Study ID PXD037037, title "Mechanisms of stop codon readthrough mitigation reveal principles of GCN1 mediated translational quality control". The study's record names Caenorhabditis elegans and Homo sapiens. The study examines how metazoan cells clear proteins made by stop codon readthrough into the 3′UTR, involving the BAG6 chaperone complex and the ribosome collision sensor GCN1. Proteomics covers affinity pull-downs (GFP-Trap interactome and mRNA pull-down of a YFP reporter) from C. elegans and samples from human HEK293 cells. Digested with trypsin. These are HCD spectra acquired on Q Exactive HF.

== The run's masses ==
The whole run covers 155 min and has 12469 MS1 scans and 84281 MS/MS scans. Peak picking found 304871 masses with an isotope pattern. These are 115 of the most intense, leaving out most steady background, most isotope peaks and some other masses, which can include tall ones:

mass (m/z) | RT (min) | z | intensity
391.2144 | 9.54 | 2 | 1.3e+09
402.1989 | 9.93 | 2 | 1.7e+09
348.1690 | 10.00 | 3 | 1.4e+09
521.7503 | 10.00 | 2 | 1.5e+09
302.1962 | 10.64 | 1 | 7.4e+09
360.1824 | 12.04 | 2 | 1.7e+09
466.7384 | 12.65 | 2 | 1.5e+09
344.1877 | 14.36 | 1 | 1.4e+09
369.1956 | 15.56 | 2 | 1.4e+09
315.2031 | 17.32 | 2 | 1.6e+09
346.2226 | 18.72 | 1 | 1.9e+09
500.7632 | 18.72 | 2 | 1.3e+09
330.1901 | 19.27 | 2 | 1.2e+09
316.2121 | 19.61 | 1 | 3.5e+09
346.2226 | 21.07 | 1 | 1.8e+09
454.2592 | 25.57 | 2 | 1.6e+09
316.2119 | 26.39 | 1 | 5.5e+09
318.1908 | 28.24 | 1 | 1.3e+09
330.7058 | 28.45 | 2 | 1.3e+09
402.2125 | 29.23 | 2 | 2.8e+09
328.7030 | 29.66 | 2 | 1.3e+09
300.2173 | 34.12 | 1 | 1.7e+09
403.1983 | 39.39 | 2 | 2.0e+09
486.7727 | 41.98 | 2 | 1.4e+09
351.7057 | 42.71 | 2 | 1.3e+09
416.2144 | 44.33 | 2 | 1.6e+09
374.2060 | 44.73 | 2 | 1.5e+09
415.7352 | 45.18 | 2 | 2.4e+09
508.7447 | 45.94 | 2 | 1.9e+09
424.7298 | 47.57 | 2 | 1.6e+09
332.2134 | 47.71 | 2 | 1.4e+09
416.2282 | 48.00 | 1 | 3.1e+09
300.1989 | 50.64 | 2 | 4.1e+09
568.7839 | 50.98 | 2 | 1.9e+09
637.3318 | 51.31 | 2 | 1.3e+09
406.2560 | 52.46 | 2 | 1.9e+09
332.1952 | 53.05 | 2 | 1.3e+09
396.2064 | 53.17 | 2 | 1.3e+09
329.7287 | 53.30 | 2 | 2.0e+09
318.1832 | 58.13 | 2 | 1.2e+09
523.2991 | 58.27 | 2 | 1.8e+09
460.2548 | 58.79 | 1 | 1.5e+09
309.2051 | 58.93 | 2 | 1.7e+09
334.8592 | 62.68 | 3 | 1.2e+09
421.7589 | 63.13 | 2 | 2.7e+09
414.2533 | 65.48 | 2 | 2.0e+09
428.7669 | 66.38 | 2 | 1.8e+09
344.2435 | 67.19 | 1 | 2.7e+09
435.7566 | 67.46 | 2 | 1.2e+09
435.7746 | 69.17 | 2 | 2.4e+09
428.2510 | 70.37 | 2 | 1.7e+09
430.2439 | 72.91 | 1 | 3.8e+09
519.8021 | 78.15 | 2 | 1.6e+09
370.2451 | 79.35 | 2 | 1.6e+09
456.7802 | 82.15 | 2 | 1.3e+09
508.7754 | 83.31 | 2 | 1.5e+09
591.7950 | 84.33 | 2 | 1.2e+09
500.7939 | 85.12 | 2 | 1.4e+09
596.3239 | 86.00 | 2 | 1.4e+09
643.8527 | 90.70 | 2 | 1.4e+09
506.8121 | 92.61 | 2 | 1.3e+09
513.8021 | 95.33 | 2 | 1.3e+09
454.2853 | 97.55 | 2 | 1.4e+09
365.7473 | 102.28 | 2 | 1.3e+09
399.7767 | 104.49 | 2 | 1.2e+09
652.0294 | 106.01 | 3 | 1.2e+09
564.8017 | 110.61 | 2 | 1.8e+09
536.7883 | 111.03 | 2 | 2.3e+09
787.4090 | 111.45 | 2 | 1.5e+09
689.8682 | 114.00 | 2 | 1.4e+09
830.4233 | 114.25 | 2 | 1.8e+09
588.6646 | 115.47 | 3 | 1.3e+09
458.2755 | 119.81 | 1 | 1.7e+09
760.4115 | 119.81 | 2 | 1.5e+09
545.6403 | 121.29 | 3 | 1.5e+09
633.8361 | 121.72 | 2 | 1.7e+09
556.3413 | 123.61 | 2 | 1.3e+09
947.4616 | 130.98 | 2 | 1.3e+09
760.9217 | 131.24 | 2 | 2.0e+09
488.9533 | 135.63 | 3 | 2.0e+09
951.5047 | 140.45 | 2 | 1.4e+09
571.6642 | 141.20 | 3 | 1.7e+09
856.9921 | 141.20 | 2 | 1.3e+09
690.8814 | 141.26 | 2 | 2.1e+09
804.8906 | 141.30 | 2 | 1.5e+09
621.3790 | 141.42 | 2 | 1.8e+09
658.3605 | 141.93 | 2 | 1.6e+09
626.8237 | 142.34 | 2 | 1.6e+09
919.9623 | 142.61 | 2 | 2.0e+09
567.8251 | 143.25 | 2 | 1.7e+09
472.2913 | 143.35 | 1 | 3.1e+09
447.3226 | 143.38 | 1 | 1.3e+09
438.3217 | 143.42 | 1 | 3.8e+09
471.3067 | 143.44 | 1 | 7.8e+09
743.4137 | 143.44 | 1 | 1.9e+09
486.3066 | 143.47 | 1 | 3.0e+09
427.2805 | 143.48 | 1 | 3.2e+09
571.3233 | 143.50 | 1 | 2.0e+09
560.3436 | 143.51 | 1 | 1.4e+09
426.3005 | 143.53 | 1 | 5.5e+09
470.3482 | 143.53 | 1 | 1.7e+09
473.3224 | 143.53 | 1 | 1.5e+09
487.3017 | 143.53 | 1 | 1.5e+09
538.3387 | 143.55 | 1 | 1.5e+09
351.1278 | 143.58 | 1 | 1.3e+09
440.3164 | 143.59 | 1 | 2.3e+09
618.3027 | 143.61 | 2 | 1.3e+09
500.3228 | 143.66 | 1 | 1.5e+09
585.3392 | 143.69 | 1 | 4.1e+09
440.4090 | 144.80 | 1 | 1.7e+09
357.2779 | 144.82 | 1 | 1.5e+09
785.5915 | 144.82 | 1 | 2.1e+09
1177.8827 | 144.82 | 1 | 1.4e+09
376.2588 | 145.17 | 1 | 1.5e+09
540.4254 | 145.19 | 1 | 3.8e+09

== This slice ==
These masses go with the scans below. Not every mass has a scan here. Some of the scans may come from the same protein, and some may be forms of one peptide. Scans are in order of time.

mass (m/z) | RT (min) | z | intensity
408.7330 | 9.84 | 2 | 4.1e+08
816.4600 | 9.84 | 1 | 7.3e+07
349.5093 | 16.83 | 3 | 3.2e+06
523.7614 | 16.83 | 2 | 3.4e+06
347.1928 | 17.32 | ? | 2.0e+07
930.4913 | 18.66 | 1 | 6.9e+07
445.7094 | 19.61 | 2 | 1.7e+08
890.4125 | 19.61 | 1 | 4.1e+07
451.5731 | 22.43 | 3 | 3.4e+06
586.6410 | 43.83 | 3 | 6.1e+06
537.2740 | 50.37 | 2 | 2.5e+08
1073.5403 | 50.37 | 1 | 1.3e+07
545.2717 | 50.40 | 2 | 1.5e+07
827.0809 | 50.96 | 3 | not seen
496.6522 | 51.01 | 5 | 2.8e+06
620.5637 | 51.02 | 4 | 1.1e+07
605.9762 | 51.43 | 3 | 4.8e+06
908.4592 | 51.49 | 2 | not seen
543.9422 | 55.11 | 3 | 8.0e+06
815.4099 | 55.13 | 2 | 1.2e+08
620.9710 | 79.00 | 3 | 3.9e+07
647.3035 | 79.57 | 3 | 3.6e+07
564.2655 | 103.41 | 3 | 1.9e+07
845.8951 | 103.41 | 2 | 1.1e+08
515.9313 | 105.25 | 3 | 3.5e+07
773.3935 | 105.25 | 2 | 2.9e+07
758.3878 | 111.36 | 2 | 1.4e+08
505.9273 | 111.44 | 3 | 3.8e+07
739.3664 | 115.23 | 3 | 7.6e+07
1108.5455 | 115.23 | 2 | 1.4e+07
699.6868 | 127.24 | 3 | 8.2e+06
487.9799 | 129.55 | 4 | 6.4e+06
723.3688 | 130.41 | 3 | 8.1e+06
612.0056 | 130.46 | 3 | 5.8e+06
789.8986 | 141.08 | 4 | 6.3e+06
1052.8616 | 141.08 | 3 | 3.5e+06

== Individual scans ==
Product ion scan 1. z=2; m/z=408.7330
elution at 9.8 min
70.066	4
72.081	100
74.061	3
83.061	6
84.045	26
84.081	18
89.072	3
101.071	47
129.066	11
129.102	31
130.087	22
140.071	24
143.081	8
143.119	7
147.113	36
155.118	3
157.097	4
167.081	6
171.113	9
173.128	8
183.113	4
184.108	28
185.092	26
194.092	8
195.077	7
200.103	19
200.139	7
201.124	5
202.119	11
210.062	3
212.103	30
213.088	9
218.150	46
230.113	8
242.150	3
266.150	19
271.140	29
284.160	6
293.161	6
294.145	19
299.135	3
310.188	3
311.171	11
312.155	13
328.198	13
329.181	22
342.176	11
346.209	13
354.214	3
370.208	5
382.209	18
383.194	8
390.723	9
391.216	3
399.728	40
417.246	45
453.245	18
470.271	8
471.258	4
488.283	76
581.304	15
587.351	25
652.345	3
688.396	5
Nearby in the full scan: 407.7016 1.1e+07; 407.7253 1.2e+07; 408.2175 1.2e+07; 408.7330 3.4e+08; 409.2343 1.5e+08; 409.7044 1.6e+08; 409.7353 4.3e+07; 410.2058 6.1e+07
Identified fragments: y1 at 147.11, y2 at 218.15, y3 at 346.21, y4 at 417.25, y5 at 488.28, y6 at 587.35, y7 at 688.40, b2 at 230.11, b3 at 329.18, b5 at 471.26, y1-H2O at 129.10, y1-NH3 at 130.09, y2-H2O at 200.14, y2-NH3 at 201.12, y3-H2O at 328.20, b2-H2O at 212.10, b2-NH3 at 213.09, b3-H2O at 311.17, b3-NH3 at 312.16, b4-H2O at 382.21, b4-NH3 at 383.19, b5-H2O at 453.25, b6-H2O at 581.30, b7-H2O at 652.35, a1 at 101.07, a2 at 202.12, p-H2O^2+ at 399.73, internal AA at 143.08, internal VA-CO at 143.12, internal VA at 171.11, internal AQ at 200.10, internal VAA at 242.15, internal AAQ at 271.14, internal AAQA at 342.18, internal VAAQ at 370.21, imm. V at 72.08, imm. T at 74.06, imm. Q-NH3 at 84.05, imm. K-NH3 at 84.08
Peptide: QTVAAQAK
Confidence: high, 99%
Protein: Myosin-4 (unc-54, P02566)

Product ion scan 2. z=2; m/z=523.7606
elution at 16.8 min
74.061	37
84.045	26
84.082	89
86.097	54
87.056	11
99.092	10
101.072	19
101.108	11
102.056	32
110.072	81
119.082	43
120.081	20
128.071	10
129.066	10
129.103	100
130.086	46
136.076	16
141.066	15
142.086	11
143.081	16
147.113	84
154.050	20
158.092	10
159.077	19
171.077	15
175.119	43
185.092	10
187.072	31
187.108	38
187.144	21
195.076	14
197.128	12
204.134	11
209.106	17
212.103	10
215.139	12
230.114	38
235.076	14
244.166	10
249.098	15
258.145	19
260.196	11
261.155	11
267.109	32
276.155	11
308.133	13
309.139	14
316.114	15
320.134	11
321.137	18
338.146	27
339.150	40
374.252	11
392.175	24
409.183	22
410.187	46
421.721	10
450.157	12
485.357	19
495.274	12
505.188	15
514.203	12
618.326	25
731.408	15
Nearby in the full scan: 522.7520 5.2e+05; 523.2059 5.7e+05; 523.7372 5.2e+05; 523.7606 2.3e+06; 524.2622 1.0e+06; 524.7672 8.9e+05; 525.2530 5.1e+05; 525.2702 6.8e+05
Identified fragments: y1 at 175.12, y3 at 374.25, y5 at 618.33, y6 at 731.41, b2 at 187.07, b3 at 316.11, y1-NH3 at 158.09, y7-H2O^2+ at 421.72, a2 at 159.08, imm. E-H2O at 84.05, imm. K-NH3 at 84.08, imm. L/I at 86.10, imm. K at 101.11, imm. E at 102.06
Peptide: ADELEDAKR
Confidence: fairly high, 95%
Protein: Myosin-4 (unc-54, P02566)

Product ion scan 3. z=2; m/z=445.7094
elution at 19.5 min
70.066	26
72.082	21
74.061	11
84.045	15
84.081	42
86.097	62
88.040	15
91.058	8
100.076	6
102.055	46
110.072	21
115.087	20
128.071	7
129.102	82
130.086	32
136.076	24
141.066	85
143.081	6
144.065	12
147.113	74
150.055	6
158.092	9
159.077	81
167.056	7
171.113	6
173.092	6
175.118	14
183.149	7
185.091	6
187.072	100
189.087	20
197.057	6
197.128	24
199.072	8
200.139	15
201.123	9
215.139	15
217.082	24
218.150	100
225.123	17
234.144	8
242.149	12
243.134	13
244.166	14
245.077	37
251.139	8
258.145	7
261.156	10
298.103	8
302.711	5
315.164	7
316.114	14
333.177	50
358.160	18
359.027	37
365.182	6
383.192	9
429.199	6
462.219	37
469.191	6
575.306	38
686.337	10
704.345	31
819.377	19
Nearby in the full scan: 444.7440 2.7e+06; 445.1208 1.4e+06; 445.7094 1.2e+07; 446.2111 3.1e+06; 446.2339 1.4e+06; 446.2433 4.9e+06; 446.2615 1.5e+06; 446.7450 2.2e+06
Compared with scan 2, the neutral mass is about 156.10 Da lighter. Recurring here: that scan's b2 and b3. Shifted by that mass: scan 2's y3 to 218.15 (y2 here), y5 to 462.22 (y4 here), y6 to 575.31 (y5 here).
Identified fragments: y1 at 147.11, y2 at 218.15, y3 at 333.18, y4 at 462.22, y5 at 575.31, y6 at 704.35, y7 at 819.38, b2 at 187.07, b3 at 316.11, b4 at 429.20, y1-H2O at 129.10, y1-NH3 at 130.09, y2-H2O at 200.14, y2-NH3 at 201.12, y3-H2O at 315.16, y6-H2O at 686.34, b3-H2O at 298.10, a2 at 159.08, internal EL-CO at 215.14, internal DE-CO at 217.08, internal EL-H2O at 225.12, internal EL at 243.13, internal DE at 245.08, internal DEL at 358.16, imm. E-H2O at 84.05, imm. K-NH3 at 84.08, imm. L/I at 86.10, imm. D at 88.04, imm. E at 102.06
Peptide: ADELEDAK
Confidence: high, 99%
Protein: Myosin-4 (unc-54, P02566)

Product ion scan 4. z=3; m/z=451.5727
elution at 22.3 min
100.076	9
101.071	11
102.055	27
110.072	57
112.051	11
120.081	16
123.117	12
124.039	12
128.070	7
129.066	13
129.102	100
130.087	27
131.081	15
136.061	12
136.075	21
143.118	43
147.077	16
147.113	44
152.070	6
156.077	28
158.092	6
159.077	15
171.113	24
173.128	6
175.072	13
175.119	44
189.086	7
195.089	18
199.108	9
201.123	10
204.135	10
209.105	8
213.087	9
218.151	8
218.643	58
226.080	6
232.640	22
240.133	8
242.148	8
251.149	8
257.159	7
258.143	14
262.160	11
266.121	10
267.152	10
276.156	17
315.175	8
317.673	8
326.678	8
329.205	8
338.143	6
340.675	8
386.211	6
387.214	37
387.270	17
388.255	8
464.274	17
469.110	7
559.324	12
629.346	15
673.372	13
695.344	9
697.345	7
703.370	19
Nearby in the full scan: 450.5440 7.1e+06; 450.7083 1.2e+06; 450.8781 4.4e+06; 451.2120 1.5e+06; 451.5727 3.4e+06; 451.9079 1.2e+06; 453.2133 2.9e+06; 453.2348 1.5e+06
Identified fragments: y1 at 175.12, y3 at 387.27, y5 at 559.32, y6 at 673.37, b4 at 464.27, b4^2+ at 232.64, b5^2+ at 276.16, b6^2+ at 340.68, y1-NH3 at 158.09, y2-NH3 at 257.16, b5-H2O^2+ at 267.15, imm. E at 102.06, imm. H at 110.07
Peptide: GRLHSENGDLVR
Confidence: high, 99%
Protein: Myosin-4 (unc-54, P02566)

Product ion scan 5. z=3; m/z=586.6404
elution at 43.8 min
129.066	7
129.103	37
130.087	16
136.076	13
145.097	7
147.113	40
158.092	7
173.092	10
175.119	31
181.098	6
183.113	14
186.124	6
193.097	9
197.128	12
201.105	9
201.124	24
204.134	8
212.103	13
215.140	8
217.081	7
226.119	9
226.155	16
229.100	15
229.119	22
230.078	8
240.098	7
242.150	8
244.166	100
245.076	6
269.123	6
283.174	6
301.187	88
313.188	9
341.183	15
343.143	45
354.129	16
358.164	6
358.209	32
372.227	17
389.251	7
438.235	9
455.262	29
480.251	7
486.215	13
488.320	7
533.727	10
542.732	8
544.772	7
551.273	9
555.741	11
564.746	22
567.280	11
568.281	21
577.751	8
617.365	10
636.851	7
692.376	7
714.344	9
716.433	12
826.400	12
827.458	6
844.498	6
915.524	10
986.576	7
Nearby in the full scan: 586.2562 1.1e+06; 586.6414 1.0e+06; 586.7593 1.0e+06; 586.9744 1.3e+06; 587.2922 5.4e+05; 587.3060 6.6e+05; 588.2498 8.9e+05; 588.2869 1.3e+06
Identified fragments: y1 at 147.11, y3 at 389.25, y4 at 488.32, y5 at 617.37, y6 at 716.43, y7 at 844.50, y8 at 915.52, y9 at 986.58, y13^2+ at 636.85, b2 at 229.12, b3 at 358.16, b4 at 486.22, y1-H2O at 129.10, y1-NH3 at 130.09, y3-NH3 at 372.23, y7-NH3 at 827.46, y14-NH3^2+ at 692.38, a2 at 201.12
Peptide: LDEQGGATAAQVEVNKK
Confidence: high, 99%
Protein: Myosin-4 (unc-54, P02566)

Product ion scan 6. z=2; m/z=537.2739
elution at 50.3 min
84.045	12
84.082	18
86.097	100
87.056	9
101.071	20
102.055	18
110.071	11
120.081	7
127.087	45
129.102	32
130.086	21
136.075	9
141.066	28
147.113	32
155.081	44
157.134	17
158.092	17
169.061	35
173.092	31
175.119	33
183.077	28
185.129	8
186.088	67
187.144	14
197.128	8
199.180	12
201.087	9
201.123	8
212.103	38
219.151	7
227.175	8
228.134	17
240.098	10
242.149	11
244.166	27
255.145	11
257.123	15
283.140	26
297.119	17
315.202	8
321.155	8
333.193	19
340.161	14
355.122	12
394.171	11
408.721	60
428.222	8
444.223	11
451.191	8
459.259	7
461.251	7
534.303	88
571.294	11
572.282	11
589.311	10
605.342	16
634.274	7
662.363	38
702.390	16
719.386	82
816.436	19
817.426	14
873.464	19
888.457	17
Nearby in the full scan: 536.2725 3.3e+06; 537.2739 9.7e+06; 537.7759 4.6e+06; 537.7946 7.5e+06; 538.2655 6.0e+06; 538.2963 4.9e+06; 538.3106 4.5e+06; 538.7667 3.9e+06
Identified fragments: y1 at 147.11, y2 at 333.19, y3 at 461.25, y4 at 589.31, y5 at 702.39, y6 at 817.43, y7 at 888.46, b2 at 186.09, b3 at 257.12, y1-H2O at 129.10, y1-NH3 at 130.09, y3-NH3 at 444.22, y4-NH3 at 572.28, b2-NH3 at 169.06, b3-NH3 at 240.10, b4-NH3 at 355.12, a2 at 158.09, imm. Q-NH3 at 84.05, imm. K-NH3 at 84.08, imm. L/I at 86.10, imm. N at 87.06, imm. Q at 101.07
Peptide: ANADIQQWK
Confidence: high, 99%
Protein: Myosin-4 (unc-54, P02566)

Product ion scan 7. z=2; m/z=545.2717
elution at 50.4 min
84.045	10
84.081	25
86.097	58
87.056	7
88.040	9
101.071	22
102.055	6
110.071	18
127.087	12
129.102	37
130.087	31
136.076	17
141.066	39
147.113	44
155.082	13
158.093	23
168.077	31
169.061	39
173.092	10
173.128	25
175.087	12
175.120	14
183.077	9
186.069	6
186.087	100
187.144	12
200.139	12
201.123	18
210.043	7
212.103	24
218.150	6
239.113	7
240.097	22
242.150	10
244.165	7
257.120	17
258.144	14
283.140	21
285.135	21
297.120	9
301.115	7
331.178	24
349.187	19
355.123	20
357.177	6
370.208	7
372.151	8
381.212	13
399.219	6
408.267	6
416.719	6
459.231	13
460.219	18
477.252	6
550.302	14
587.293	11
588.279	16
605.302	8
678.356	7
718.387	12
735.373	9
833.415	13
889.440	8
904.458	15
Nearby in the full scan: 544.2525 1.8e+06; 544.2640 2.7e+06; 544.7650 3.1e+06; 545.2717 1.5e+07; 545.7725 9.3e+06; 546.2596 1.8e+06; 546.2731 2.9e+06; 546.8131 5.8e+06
Compared with scan 6, this peptide measures about 16.00 Da heavier. The peaks in common include scan 6's b2 and y1. Shifted by that mass: that scan's y2 to 349.19, y4 to 605.30, y5 to 718.39, y6 to 833.42, y7 to 904.46.
Identified fragments: y1 at 147.11, y2 at 349.19, y4 at 605.30, y5 at 718.39, y6 at 833.42, y7 at 904.46, b2 at 186.09, b4 at 372.15, y1-H2O at 129.10, y1-NH3 at 130.09, y2-H2O at 331.18, y3-NH3 at 460.22, y4-H2O at 587.29, y4-NH3 at 588.28, b2-H2O at 168.08, b2-NH3 at 169.06, b3-H2O at 239.11, b3-NH3 at 240.10, b4-NH3 at 355.12, a2 at 158.09, internal IQ at 242.15, internal NAD at 301.12, internal DIQ at 357.18, internal IQQ at 370.21, imm. Q-NH3 at 84.05, imm. K-NH3 at 84.08, imm. L/I at 86.10, imm. N at 87.06, imm. D at 88.04, imm. Q at 101.07
Peptide: ANADIQQW[Oxidation]K
Confidence: fairly high, 90%
Protein: Myosin-4 (unc-54, P02566)

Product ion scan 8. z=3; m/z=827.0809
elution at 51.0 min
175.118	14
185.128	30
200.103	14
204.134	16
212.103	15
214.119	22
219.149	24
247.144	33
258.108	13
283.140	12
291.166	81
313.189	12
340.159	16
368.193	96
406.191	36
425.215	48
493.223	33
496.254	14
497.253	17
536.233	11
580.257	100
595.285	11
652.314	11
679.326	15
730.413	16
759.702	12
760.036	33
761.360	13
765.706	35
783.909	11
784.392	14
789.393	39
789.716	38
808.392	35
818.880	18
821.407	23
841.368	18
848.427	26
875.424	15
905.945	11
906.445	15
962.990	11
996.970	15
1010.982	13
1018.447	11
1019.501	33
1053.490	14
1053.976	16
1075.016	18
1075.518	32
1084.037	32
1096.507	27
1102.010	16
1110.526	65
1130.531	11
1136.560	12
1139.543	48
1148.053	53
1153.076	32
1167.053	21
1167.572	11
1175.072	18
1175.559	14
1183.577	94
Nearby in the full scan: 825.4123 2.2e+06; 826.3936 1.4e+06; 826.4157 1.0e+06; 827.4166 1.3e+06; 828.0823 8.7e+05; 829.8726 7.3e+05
Identified fragments: y6 at 730.41, y13^2+ at 783.91, y14^2+ at 848.43, y15^2+ at 905.95, y17^2+ at 1019.50, y18^2+ at 1084.04, y19^2+ at 1148.05, y19^3+ at 765.71, y20^2+ at 1183.58, y20^3+ at 789.39, b2 at 185.13, b3 at 313.19, b7 at 784.39, b15^2+ at 875.42, b18^2+ at 1053.49, b19^2+ at 1110.53, b20^2+ at 1167.05, y17-NH3^2+ at 1010.98, y18-H2O^2+ at 1075.02, y18-NH3^2+ at 1075.52, y19-NH3^2+ at 1139.54, y20-NH3^2+ at 1175.07, b19-NH3^2+ at 1102.01, p-NH3^3+ at 821.41, y15^2+ 13C at 906.45
Peptide: IAQENIDESGRQRHDLENNLK
Confidence: high, 99%
Protein: Myosin-4 (unc-54, P02566)

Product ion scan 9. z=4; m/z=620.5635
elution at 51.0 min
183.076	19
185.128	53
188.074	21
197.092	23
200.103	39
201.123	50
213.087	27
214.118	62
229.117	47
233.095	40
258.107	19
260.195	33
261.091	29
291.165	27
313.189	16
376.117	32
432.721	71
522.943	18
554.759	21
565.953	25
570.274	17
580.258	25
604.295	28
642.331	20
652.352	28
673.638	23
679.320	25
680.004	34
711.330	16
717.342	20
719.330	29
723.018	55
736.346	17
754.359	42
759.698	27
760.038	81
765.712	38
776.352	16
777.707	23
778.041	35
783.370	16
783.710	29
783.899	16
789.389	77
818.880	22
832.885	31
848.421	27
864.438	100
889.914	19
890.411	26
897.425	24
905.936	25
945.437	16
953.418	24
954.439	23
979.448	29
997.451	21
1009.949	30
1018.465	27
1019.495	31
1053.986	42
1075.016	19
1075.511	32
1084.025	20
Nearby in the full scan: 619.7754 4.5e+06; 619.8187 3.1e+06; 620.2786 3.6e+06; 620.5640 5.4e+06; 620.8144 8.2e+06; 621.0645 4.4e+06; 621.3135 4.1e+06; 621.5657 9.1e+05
Same neutral mass as scan 8, at another charge and at about the same time. Shared peaks include that scan's b3, y13^2+, y14^2+, y15^2+, y17^2+, y18^2+, y19^3+ and y20^3+.
Identified fragments: y2 at 260.20, y13^2+ at 783.90, y13^3+ at 522.94, y14^2+ at 848.42, y14^3+ at 565.95, y15^2+ at 905.94, y15^3+ at 604.30, y17^2+ at 1019.50, y17^3+ at 680.00, y18^2+ at 1084.03, y18^3+ at 723.02, y19^3+ at 765.71, y20^3+ at 789.39, b2 at 185.13, b3 at 313.19, y15-NH3^2+ at 897.43, y18-H2O^2+ at 1075.02, y18-NH3^2+ at 1075.51
Peptide: IAQENIDESGRQRHDLENNLK
Confidence: fairly high, 90%
Protein: Myosin-4 (unc-54, P02566)

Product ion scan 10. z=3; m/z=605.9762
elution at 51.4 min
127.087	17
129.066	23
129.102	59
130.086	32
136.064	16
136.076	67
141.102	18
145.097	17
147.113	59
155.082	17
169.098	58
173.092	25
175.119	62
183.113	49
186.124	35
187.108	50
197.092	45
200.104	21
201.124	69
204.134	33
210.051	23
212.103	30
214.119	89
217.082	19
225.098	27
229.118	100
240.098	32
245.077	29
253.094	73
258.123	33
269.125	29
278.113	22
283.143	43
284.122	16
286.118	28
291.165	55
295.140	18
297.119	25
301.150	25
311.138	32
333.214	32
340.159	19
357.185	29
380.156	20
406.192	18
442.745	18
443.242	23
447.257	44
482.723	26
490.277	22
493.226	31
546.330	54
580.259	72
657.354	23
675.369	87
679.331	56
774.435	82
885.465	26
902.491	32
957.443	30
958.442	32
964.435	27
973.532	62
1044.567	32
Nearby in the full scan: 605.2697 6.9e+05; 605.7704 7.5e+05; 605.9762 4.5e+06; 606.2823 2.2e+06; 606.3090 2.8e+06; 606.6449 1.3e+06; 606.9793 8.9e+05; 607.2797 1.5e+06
Relative to scan 5, the neutral mass is about 58.01 Da heavier. Shared peaks include scan 5's b2 and y1. Moved by the same mass: scan 5's y3 to 447.26, y4 to 546.33, y5 to 675.37, y6 to 774.44, y7 to 902.49.
Identified fragments: y1 at 147.11, y2 at 333.21, y3 at 447.26, y4 at 546.33, y5 at 675.37, y6 at 774.44, y7 at 902.49, y8 at 973.53, y9 at 1044.57, b2 at 229.12, y1-H2O at 129.10, y1-NH3 at 130.09, y5-H2O at 657.35, y7-NH3 at 885.47, y7-H2O^2+ at 442.75, y7-NH3^2+ at 443.24, a2 at 201.12, internal GATA at 301.15
Peptide: LDEQGGATAAQVEVNK[Carboxymethyl]K
Confidence: medium, 75%
Protein: Myosin-4 (unc-54, P02566), if the peptide is right

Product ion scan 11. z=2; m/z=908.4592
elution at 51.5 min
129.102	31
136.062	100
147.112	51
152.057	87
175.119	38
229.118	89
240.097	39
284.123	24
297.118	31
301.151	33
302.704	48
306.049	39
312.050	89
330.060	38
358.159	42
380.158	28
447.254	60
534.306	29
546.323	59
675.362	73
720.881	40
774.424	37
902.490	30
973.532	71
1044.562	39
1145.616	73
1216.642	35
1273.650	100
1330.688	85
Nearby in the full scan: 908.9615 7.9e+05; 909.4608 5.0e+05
Against scan 5, the neutral mass is about 58.00 Da heavier. Shared peaks include scan 5's b2, b3 and y1. Moved by the same mass: scan 5's y3 to 447.25, y4 to 546.32, y5 to 675.36, y6 to 774.42, y7 to 902.49.
Identified fragments: y1 at 147.11, y3 at 447.25, y4 at 546.32, y5 at 675.36, y6 at 774.42, y7 at 902.49, y8 at 973.53, y9 at 1044.56, y10 at 1145.62, y11 at 1216.64, y12 at 1273.65, y13 at 1330.69, b2 at 229.12, b3 at 358.16, y1-H2O at 129.10, y14-H2O^2+ at 720.88, internal NK[Carboxymethyl] at 301.15
Peptide: LDEQGGATAAQVEVNK[Carboxymethyl]K
Confidence: medium, 75%
Protein: Myosin-4 (unc-54, P02566), if the peptide is right

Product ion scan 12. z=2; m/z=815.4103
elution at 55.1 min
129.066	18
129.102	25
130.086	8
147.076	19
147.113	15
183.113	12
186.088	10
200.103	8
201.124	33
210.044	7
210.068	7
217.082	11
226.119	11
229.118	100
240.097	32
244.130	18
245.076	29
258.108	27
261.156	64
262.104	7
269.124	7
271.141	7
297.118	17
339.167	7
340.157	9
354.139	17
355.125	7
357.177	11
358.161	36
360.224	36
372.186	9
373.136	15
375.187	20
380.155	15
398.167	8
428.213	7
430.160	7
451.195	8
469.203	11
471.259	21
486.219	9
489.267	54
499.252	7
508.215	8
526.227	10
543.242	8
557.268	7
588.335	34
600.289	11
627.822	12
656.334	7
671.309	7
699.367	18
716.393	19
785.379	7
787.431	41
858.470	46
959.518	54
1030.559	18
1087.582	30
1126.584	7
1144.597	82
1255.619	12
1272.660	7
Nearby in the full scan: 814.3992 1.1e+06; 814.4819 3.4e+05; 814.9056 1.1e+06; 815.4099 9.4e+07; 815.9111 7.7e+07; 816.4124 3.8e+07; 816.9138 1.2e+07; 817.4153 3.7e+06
Compared with scan 5, the neutral mass is about 128.09 Da lighter. The peaks in common include that scan's b2, b3, b4 and y1. Moved by the same mass: that scan's y3 to 261.16 (y2 here), y4 to 360.22 (y3 here), y5 to 489.27 (y4 here), y6 to 588.34 (y5 here), y7 to 716.39 (y6 here).
Identified fragments: y1 at 147.11, y2 at 261.16, y3 at 360.22, y4 at 489.27, y5 at 588.34, y6 at 716.39, y7 at 787.43, y8 at 858.47, y9 at 959.52, y10 at 1030.56, y11 at 1087.58, y12 at 1144.60, y13 at 1272.66, b2 at 229.12, b3 at 358.16, b4 at 486.22, b5 at 543.24, y1-H2O at 129.10, y1-NH3 at 130.09, y2-NH3 at 244.13, y4-H2O at 471.26, y6-NH3 at 699.37, y12-H2O at 1126.58, y13-NH3 at 1255.62, y13-H2O^2+ at 627.82, a2 at 201.12, internal GA at 129.07, internal QG at 186.09, internal AQ at 200.10, internal DE-CO at 217.08, internal EQ-H2O at 240.10, internal DE at 245.08, internal EQ at 258.11, internal AAQ at 271.14, internal QVE-H2O at 339.17, internal DEQ-H2O at 355.13, internal QVE at 357.18, internal TAAQ at 372.19, internal DEQ at 373.14, internal AQVE at 428.21, internal DEQG at 430.16
Peptide: LDEQGGATAAQVEVNK
Confidence: high, 99%
Protein: Myosin-4 (unc-54, P02566)

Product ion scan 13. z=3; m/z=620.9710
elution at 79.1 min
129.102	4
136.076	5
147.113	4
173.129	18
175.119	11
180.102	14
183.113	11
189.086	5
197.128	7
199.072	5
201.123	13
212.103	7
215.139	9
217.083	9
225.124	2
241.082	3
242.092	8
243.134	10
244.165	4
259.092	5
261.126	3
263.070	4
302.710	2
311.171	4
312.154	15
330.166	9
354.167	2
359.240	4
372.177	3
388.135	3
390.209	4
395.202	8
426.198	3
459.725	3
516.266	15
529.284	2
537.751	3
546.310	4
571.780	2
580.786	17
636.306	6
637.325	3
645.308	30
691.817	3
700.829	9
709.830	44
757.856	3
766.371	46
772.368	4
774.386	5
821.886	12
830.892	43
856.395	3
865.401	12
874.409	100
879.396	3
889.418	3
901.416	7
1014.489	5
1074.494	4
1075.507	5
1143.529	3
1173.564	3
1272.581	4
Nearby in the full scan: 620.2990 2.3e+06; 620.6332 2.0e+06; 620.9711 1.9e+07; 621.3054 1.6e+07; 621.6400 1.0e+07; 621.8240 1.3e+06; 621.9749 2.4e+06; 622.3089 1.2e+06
Identified fragments: y1 at 175.12, y3 at 390.21, y4 at 546.31, y6^2+ at 395.20, y7^2+ at 459.73, y8^2+ at 516.27, y9^2+ at 580.79, y10^2+ at 645.31, y11^2+ at 709.83, y12^2+ at 766.37, y13^2+ at 830.89, y14^2+ at 874.41, b2 at 201.12, b3 at 330.17, y4-NH3 at 529.28, y6-NH3 at 772.37, y7-NH3 at 901.42, y8-NH3 at 1014.49, y9-NH3 at 1143.53, y9-H2O^2+ at 571.78, y10-NH3 at 1272.58, y10-H2O^2+ at 636.31, y11-H2O^2+ at 700.83, y12-NH3^2+ at 757.86, y13-H2O^2+ at 821.89, y14-H2O^2+ at 865.40, b2-H2O at 183.11, b3-H2O at 312.15, a2 at 173.13, internal SE-CO at 189.09, internal SE-H2O at 199.07, internal EL-CO at 215.14, internal SE at 217.08, internal EL-H2O at 225.12, internal EE-H2O at 241.08, internal EL at 243.13, internal EE at 259.09, internal ELE-H2O at 354.17, internal ELE at 372.18, internal EEE at 388.14
Peptide: ISELEEELENERQSR
Confidence: high, 99%
Protein: Myosin-4 (unc-54, P02566)

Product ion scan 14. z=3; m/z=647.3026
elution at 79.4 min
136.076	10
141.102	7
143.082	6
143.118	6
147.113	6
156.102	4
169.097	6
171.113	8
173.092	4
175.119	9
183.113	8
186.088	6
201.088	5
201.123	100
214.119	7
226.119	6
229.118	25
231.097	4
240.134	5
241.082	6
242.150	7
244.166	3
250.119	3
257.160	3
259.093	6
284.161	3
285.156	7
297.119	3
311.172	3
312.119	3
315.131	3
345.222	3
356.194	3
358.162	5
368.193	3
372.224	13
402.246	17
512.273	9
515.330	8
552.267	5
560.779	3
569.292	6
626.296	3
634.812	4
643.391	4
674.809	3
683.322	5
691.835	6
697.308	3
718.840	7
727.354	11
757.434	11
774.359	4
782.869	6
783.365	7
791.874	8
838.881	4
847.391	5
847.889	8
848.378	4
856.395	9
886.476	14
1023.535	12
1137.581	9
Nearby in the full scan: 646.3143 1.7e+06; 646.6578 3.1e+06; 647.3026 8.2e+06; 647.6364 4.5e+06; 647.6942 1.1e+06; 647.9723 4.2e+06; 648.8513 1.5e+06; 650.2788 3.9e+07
Identified fragments: y1 at 175.12, y3 at 345.22, y4 at 402.25, y5 at 515.33, y6 at 643.39, y7 at 757.43, y8 at 886.48, y9 at 1023.54, y9^2+ at 512.27, y10 at 1137.58, y10^2+ at 569.29, y11^2+ at 634.81, y12^2+ at 691.84, y13^2+ at 727.35, y14^2+ at 791.87, y15^2+ at 856.40, b2 at 229.12, b3 at 358.16, y10-NH3^2+ at 560.78, y11-NH3^2+ at 626.30, y12-NH3^2+ at 683.32, y13-NH3^2+ at 718.84, y14-H2O^2+ at 782.87, y14-NH3^2+ at 783.37, y15-H2O^2+ at 847.39, y15-NH3^2+ at 847.89, a2 at 201.12, internal LG-CO at 143.12, internal LG at 171.11, internal EA-CO at 173.09, internal AN at 186.09, internal EA at 201.09, internal EE-CO at 231.10, internal EE-H2O at 241.08, internal QL at 242.15, internal EE at 259.09, internal EAN-H2O at 297.12, internal EAN at 315.13, internal NQL at 356.19
Peptide: DLEEANMNHENQLGGLR
Confidence: high, 99%
Protein: Myosin-4 (unc-54, P02566)

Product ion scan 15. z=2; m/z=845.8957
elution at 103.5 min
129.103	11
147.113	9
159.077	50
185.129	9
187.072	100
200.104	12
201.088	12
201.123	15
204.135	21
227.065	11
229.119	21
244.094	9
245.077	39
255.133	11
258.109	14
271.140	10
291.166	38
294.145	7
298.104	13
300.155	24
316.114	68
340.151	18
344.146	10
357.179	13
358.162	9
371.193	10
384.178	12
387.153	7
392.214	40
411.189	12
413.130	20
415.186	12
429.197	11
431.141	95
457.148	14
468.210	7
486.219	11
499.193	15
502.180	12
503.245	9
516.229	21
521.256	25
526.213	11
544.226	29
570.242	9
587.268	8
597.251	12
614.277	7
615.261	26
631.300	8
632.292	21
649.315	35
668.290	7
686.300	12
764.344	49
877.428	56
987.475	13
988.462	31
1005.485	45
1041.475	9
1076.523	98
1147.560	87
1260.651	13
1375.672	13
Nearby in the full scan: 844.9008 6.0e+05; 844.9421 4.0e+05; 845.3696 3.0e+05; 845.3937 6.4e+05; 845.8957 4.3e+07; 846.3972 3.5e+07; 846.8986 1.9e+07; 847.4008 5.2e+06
Identified fragments: y1 at 147.11, y2 at 204.14, y3 at 291.17, y4 at 392.21, y5 at 521.26, y6 at 649.32, y7 at 764.34, y8 at 877.43, y9 at 1005.49, y9^2+ at 503.25, y10 at 1076.52, y11 at 1147.56, y12 at 1260.65, y13 at 1375.67, b2 at 187.07, b3 at 316.11, b4 at 431.14, b5 at 544.23, b6 at 615.26, b7 at 686.30, y1-H2O at 129.10, y6-H2O at 631.30, y6-NH3 at 632.29, y9-H2O at 987.48, y9-NH3 at 988.46, b3-H2O at 298.10, b4-H2O at 413.13, b5-H2O at 526.21, b6-H2O at 597.25, b7-H2O at 668.29, a2 at 159.08, a5 at 516.23, a6 at 587.27, internal LA at 185.13, internal AQ at 200.10, internal AE at 201.09, internal DL-CO at 201.12, internal ED-H2O at 227.07, internal DL at 229.12, internal DQ at 244.09, internal ED at 245.08, internal QE at 258.11, internal AAQ at 271.14, internal DLA at 300.16, internal EDL-H2O at 340.15, internal QLD at 357.18, internal EDL at 358.16, internal DLAA at 371.19, internal AEDL at 429.20, internal LDQE at 486.22
Peptide: DAEDLAAQLDQETSGK
Confidence: high, 99%
Protein: Myosin-4 (unc-54, P02566)

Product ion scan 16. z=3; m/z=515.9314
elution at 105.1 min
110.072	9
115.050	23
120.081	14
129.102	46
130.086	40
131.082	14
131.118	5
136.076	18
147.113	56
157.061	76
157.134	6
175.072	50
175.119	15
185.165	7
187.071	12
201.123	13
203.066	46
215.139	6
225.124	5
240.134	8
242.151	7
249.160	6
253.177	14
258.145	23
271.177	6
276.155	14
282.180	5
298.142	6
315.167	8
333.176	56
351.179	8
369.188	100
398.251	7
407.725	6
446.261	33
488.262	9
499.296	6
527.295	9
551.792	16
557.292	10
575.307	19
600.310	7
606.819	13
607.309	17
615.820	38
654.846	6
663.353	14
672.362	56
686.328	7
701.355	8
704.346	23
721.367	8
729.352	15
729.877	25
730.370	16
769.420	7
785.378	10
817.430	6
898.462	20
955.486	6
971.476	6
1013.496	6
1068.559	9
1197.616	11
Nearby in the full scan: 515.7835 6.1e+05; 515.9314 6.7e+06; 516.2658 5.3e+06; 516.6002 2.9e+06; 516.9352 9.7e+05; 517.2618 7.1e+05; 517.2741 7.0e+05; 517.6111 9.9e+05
Identified fragments: y1 at 147.11, y2 at 276.16, y3 at 333.18, y4 at 446.26, y5 at 575.31, y6 at 704.35, y7 at 817.43, y9^2+ at 551.79, y10^2+ at 615.82, y11^2+ at 672.36, y12^2+ at 729.88, b2 at 203.07, b5 at 600.31, b6 at 729.35, b8 at 971.48, b10^2+ at 607.31, y1-H2O at 129.10, y1-NH3 at 130.09, y2-H2O at 258.15, y3-H2O at 315.17, y5-H2O at 557.29, y10-H2O^2+ at 606.82, y11-H2O^2+ at 663.35, y12-NH3^2+ at 721.37, b3-H2O at 298.14, a2 at 175.07, a6 at 701.36, internal GE at 187.07, internal LQ at 242.15, internal LQR at 398.25, internal LQRE at 527.30
Peptide: SDLQRELEELGEK
Confidence: high, 99%
Protein: Myosin-4 (unc-54, P02566)

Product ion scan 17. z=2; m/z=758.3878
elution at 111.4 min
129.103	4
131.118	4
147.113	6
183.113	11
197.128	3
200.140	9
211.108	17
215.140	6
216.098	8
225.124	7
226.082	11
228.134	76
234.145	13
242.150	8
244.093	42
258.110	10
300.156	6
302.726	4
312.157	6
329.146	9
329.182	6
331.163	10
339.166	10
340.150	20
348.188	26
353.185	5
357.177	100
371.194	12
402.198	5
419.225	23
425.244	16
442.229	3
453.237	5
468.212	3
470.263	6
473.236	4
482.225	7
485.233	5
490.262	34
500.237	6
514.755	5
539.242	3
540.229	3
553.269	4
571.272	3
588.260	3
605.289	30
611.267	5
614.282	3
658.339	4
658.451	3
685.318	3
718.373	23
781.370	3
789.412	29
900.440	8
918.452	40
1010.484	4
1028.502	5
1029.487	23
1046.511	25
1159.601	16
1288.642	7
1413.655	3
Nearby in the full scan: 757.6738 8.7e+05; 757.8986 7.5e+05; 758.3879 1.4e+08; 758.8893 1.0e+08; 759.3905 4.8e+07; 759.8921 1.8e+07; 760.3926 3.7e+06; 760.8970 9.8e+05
Identified fragments: y1 at 147.11, y2 at 234.15, y3 at 348.19, y4 at 419.23, y5 at 490.26, y6 at 605.29, y7 at 718.37, y8 at 789.41, y9 at 918.45, y10 at 1046.51, y11 at 1159.60, y12 at 1288.64, b2 at 228.13, b3 at 357.18, b4 at 470.26, y1-H2O at 129.10, y3-NH3 at 331.16, y4-NH3 at 402.20, y5-NH3 at 473.24, y6-NH3 at 588.26, y9-H2O at 900.44, y10-H2O at 1028.50, y10-NH3 at 1029.49, y10-H2O^2+ at 514.76, b2-NH3 at 211.11, b3-H2O at 339.17, b3-NH3 at 340.15, b4-NH3 at 453.24, b7-NH3 at 781.37, a2 at 200.14, a3 at 329.18, internal NE-CO at 216.10, internal NE-H2O at 226.08, internal LQ at 242.15, internal NE at 244.09, internal QE at 258.11, internal ALD at 300.16, internal QEA at 329.15, internal ELQ-H2O at 353.19, internal ELQ at 371.19, internal LQEA at 442.23, internal NELQ at 485.23, internal ELQE at 500.24
Peptide: INELQEALDAANSK
Confidence: high, 99%
Protein: Myosin-4 (unc-54, P02566)

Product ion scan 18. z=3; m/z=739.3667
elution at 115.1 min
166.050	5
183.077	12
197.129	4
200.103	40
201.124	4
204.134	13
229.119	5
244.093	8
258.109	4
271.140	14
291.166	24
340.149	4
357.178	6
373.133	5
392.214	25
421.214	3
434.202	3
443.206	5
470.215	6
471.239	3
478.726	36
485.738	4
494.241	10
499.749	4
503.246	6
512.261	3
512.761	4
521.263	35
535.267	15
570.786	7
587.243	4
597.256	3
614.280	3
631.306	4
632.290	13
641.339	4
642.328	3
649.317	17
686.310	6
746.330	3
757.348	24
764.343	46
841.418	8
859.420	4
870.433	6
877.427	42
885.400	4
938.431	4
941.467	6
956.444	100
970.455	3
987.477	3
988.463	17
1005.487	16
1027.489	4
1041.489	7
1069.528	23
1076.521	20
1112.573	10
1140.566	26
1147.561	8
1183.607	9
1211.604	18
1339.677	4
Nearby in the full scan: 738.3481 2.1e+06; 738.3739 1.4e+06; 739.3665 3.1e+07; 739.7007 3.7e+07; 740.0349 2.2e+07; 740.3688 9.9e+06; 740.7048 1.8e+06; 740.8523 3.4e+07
Compared with scan 15, the neutral mass is about 525.30 Da heavier. Recurring here: scan 15's y4, y6, y7, y8, y9, y9^2+, y10 and y11. Shifted by that mass: scan 15's b3 to 841.42 (b8 here), b4 to 956.44 (b9 here), b5 to 1069.53 (b10 here), b6 to 1140.57 (b11 here), b7 to 1211.60 (b12 here).
Identified fragments: y2 at 204.13, y3 at 291.17, y4 at 392.21, y6 at 649.32, y7 at 764.34, y8 at 877.43, y9 at 1005.49, y9^2+ at 503.25, y10 at 1076.52, y11 at 1147.56, b2 at 200.10, b3 at 271.14, b6 at 641.34, b8 at 841.42, b8^2+ at 421.21, b9 at 956.44, b9^2+ at 478.73, b10 at 1069.53, b10^2+ at 535.27, b11 at 1140.57, b11^2+ at 570.79, b12 at 1211.60, y6-H2O at 631.31, y6-NH3 at 632.29, y7-H2O at 746.33, y8-H2O at 859.42, y9-H2O at 987.48, y9-NH3 at 988.46, y9-H2O^2+ at 494.24, b2-NH3 at 183.08, b9-H2O at 938.43, b9-NH3^2+ at 470.22, a11 at 1112.57, a12 at 1183.61, internal DL-CO at 201.12, internal DL at 229.12, internal DQ at 244.09, internal QE at 258.11, internal QLD at 357.18, internal DQE at 373.13
Peptide: AQAVRDAEDLAAQLDQETSGK
Confidence: high, 99%
Protein: Myosin-4 (unc-54, P02566)

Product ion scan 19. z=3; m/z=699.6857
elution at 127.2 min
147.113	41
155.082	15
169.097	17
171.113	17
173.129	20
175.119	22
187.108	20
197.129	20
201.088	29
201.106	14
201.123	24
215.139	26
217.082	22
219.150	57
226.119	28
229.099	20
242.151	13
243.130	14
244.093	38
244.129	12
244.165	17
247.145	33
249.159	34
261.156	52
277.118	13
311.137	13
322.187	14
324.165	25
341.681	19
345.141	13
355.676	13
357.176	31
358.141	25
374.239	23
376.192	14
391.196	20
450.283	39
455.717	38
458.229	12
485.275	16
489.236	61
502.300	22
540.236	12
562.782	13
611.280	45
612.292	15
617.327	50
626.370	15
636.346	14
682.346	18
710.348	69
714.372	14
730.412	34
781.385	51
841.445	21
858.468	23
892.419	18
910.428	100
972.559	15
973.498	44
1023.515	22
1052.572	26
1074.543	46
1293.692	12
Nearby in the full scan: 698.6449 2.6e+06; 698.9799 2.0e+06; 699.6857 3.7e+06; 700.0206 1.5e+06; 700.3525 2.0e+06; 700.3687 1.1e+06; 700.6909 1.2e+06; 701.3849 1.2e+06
Identified fragments: y1 at 147.11, y2 at 261.16, y3 at 374.24, y4 at 502.30, y5 at 617.33, y6 at 730.41, y7 at 858.47, y8 at 973.50, y9 at 1074.54, b2 at 324.17, b4 at 540.24, b5 at 611.28, b6 at 710.35, b6^2+ at 355.68, b7 at 781.39, b7^2+ at 391.20, b8 at 910.43, b8^2+ at 455.72, b9 at 1023.52, b10^2+ at 562.78, y2-NH3 at 244.13, y4-NH3 at 485.28, y7-NH3 at 841.45, b8-H2O at 892.42, internal AV at 171.11, internal LT-H2O at 197.13, internal AE at 201.09, internal LT at 215.14, internal TD at 217.08, internal QL at 242.15, internal DQ at 244.09, internal TDQ at 345.14, internal DQL at 357.18
Peptide: K[Carboxymethyl]HTDAVAELTDQLDQLNK
Confidence: medium, 75%
Protein: Myosin-4 (unc-54, P02566), if the peptide is right

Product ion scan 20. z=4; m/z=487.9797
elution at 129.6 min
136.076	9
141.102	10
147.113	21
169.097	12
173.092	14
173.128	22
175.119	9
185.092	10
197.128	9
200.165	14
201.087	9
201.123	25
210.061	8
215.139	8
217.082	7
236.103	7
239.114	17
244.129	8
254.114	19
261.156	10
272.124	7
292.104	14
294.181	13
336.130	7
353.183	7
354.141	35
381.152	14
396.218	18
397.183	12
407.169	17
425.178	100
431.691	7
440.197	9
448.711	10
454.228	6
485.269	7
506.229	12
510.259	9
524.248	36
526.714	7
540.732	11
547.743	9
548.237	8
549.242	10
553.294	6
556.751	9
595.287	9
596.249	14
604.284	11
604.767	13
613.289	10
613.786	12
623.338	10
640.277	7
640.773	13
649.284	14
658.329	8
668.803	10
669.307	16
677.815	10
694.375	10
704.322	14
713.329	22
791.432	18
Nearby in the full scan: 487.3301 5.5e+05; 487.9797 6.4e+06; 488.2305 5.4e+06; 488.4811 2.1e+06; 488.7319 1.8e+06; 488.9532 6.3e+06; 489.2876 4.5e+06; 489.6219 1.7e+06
Identified fragments: y1 at 147.11, y2 at 261.16, y7^2+ at 448.71, y8^2+ at 506.23, y9^2+ at 556.75, y10^2+ at 613.29, y11^2+ at 677.82, y12^2+ at 713.33, b2 at 239.11, b3 at 354.14, b4 at 425.18, b5 at 524.25, b6 at 595.29, y2-NH3 at 244.13, y4-NH3 at 485.27, y7-NH3^2+ at 440.20, y9-H2O^2+ at 547.74, y9-NH3^2+ at 548.24, y10-H2O^2+ at 604.28, y11-H2O^2+ at 668.80, y11-NH3^2+ at 669.31, y12-H2O^2+ at 704.32, b3-H2O at 336.13, b4-H2O at 407.17, a4 at 397.18, internal AE-CO at 173.09, internal LT-H2O at 197.13, internal AE at 201.09, internal LT at 215.14, internal TD at 217.08, y10^2+ 13C at 613.79
Peptide: HTDAVAELTDQLDQLNK + a calcium ion in place of two protons (+37.947 Da) (site open)
Confidence: fairly high, 90%
Protein: Myosin-4 (unc-54, P02566)

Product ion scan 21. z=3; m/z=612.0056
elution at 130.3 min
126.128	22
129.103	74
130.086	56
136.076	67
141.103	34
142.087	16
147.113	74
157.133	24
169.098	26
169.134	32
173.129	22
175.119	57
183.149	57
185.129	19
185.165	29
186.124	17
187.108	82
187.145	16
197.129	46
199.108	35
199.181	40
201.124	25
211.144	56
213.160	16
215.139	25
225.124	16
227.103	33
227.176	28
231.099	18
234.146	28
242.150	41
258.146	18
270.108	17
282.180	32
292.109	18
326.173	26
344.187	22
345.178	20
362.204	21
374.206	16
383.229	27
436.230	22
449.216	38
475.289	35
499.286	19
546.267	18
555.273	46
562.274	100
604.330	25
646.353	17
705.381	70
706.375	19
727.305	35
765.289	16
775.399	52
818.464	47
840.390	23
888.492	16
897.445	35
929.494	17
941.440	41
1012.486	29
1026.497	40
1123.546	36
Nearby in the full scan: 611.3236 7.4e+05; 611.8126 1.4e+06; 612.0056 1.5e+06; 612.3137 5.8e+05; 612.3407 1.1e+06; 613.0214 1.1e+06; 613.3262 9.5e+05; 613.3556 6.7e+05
Identified fragments: y1 at 147.11, y2 at 234.15, y3 at 362.20, y4 at 475.29, y5 at 604.33, y6 at 705.38, y7 at 818.46, b2 at 185.13, b4 at 499.29, b5 at 646.35, b6 at 775.40, b7 at 888.49, y1-H2O at 129.10, y1-NH3 at 130.09, y3-NH3 at 345.18, y8-NH3 at 929.49, b7-NH3^2+ at 436.23, a2 at 157.13
Peptide: LAK[Carboxymethyl]QFELQLTELQSK
Confidence: medium, 75%
Protein: Myosin-4 (unc-54, P02566), if the peptide is right

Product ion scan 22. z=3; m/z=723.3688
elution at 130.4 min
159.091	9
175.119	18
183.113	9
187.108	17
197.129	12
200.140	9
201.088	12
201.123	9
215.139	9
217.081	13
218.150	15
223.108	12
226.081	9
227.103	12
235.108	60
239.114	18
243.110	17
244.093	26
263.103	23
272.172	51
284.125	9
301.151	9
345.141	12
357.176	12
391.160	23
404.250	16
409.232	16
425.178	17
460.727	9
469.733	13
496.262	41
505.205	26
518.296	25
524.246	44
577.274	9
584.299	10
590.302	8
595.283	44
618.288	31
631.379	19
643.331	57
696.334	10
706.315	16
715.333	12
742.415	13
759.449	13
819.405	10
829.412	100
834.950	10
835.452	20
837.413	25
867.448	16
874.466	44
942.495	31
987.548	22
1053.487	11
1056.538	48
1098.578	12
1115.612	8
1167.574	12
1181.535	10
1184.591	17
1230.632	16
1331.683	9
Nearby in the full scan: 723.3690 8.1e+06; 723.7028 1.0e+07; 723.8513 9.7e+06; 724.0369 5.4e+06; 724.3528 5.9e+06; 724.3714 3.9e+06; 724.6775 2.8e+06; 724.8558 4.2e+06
Against scan 20, the neutral mass is about 219.19 Da heavier. The peaks in common include that scan's b2, b4, b5 and b6.
Identified fragments: y2 at 218.15, y3 at 404.25, y4 at 518.30, y5 at 631.38, y7 at 874.47, y8 at 987.55, y9 at 1115.61, y10 at 1230.63, y11 at 1331.68, b2 at 239.11, b4 at 425.18, b5 at 524.25, b6 at 595.28, b8 at 837.41, b9^2+ at 469.73, b10 at 1053.49, b11 at 1181.54, y2-H2O at 200.14, y2-NH3 at 201.12, y6-NH3 at 742.42, y9-NH3 at 1098.58, b6-H2O at 577.27, b7-H2O at 706.32, b8-H2O at 819.41, b9-H2O^2+ at 460.73, b13-H2O^2+ at 696.33, internal TDQ at 345.14, internal DQL at 357.18
Peptide: HTDAVAELTDQLDQLNK[Carboxymethyl]AK
Confidence: medium, 75%
Protein: Myosin-4 (unc-54, P02566), if the peptide is right

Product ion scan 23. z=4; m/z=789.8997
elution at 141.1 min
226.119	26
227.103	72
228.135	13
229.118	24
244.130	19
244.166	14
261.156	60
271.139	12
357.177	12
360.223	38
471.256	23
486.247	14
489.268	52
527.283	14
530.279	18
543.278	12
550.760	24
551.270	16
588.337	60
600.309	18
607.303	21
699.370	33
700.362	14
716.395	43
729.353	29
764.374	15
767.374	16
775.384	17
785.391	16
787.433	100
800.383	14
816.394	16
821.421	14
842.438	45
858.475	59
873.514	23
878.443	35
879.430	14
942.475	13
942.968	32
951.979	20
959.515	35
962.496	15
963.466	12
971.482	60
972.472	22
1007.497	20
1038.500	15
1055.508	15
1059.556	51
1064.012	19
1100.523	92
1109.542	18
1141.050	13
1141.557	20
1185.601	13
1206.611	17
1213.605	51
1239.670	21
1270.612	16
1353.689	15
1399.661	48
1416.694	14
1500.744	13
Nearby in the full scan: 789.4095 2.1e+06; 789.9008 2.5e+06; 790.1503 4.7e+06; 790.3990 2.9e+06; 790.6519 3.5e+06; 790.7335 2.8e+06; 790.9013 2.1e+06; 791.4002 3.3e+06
Compared with scan 12, the neutral mass is about 1526.76 Da heavier. Recurring here: scan 12's y2, y3, y4, y5, y6, y7, y8 and y9.
Identified fragments: y2 at 261.16, y3 at 360.22, y4 at 489.27, y5 at 588.34, y6 at 716.40, y7 at 787.43, y8 at 858.48, y9 at 959.52, y19^2+ at 972.47, b5 at 600.31, b6 at 729.35, b7 at 842.44, b8 at 971.48, b8^2+ at 486.25, b9 at 1100.52, b9^2+ at 550.76, b10 at 1213.61, b10^2+ at 607.30, b11 at 1270.61, b12 at 1399.66, b13^2+ at 764.37, b15^2+ at 878.44, b16^2+ at 942.97, b19^2+ at 1064.01, y2-NH3 at 244.13, y4-H2O at 471.26, y6-NH3 at 699.37, y9-NH3 at 942.48, b19-NH3^2+ at 1055.51, b21-H2O^2+ at 1141.05, b21-NH3^2+ at 1141.56, p-H2O^4+ at 785.39, internal QV at 228.14, internal DL at 229.12, internal AAQ at 271.14, internal DLQ at 357.18
Peptide: SDLQRELEELGEKLDEQGGATAAQVEVNK
Confidence: high, 99%
Protein: Myosin-4 (unc-54, P02566)

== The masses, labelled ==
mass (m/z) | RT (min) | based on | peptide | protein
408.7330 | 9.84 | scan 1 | QTVAAQAK | unc-54
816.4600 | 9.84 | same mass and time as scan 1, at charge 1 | QTVAAQAK | unc-54
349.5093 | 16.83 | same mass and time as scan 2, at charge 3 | ADELEDAKR | unc-54
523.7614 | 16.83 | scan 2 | ADELEDAKR | unc-54
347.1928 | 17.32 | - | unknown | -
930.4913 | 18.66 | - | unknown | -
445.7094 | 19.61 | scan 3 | ADELEDAK | unc-54
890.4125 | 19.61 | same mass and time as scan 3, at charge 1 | ADELEDAK | unc-54
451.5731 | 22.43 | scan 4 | GRLHSENGDLVR | unc-54
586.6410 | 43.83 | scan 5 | LDEQGGATAAQVEVNKK | unc-54
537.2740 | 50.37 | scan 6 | ANADIQQWK | unc-54
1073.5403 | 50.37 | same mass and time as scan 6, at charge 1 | ANADIQQWK | unc-54
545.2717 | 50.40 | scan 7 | ANADIQQW[Oxidation]K | unc-54
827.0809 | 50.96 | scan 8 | IAQENIDESGRQRHDLENNLK | unc-54
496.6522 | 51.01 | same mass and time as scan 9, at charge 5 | IAQENIDESGRQRHDLENNLK | unc-54
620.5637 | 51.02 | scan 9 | IAQENIDESGRQRHDLENNLK | unc-54
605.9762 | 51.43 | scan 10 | LDEQGGATAAQVEVNK[Carboxymethyl]K (uncertain) | unc-54, if the peptide is right
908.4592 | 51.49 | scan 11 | LDEQGGATAAQVEVNK[Carboxymethyl]K (uncertain) | unc-54, if the peptide is right
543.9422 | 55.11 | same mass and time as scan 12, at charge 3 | LDEQGGATAAQVEVNK | unc-54
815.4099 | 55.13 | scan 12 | LDEQGGATAAQVEVNK | unc-54
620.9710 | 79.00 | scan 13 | ISELEEELENERQSR | unc-54
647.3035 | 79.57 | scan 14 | DLEEANMNHENQLGGLR | unc-54
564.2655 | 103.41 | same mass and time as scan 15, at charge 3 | DAEDLAAQLDQETSGK | unc-54
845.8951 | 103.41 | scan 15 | DAEDLAAQLDQETSGK | unc-54
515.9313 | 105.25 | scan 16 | SDLQRELEELGEK | unc-54
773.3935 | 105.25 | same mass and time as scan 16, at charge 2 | SDLQRELEELGEK | unc-54
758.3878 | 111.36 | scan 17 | INELQEALDAANSK | unc-54
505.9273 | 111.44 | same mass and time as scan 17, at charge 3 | INELQEALDAANSK | unc-54
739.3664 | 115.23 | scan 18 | AQAVRDAEDLAAQLDQETSGK | unc-54
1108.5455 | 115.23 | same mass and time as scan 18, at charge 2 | AQAVRDAEDLAAQLDQETSGK | unc-54
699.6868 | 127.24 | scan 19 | K[Carboxymethyl]HTDAVAELTDQLDQLNK (uncertain) | unc-54, if the peptide is right
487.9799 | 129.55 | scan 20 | HTDAVAELTDQLDQLNK + a calcium ion in place of two protons (+37.947 Da) (site open) | unc-54
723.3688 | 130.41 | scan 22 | HTDAVAELTDQLDQLNK[Carboxymethyl]AK (uncertain) | unc-54, if the peptide is right
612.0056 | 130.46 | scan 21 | LAK[Carboxymethyl]QFELQLTELQSK (uncertain) | unc-54, if the peptide is right
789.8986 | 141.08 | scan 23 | SDLQRELEELGEKLDEQGGATAAQVEVNK | unc-54
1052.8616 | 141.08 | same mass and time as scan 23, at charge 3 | SDLQRELEELGEKLDEQGGATAAQVEVNK | unc-54

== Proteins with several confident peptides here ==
- Scans 1, 2, 3, 4, 5, 6, 7, 8, 9, 12, 13, 14, 15, 16, 17, 18, 20 and 23: 16 peptides of Myosin-4 (unc-54, P02566). These scans cover residues 1070-1090, 1124-1138, 1146-1175, 1186-1202, 1205-1221, 1231-1251, 1287-1298, 1336-1343, 1373-1381, 1392-1400 and 1406-1419 of its 1963 residues. Scans 10, 11, 19, 21 and 22 may belong here too.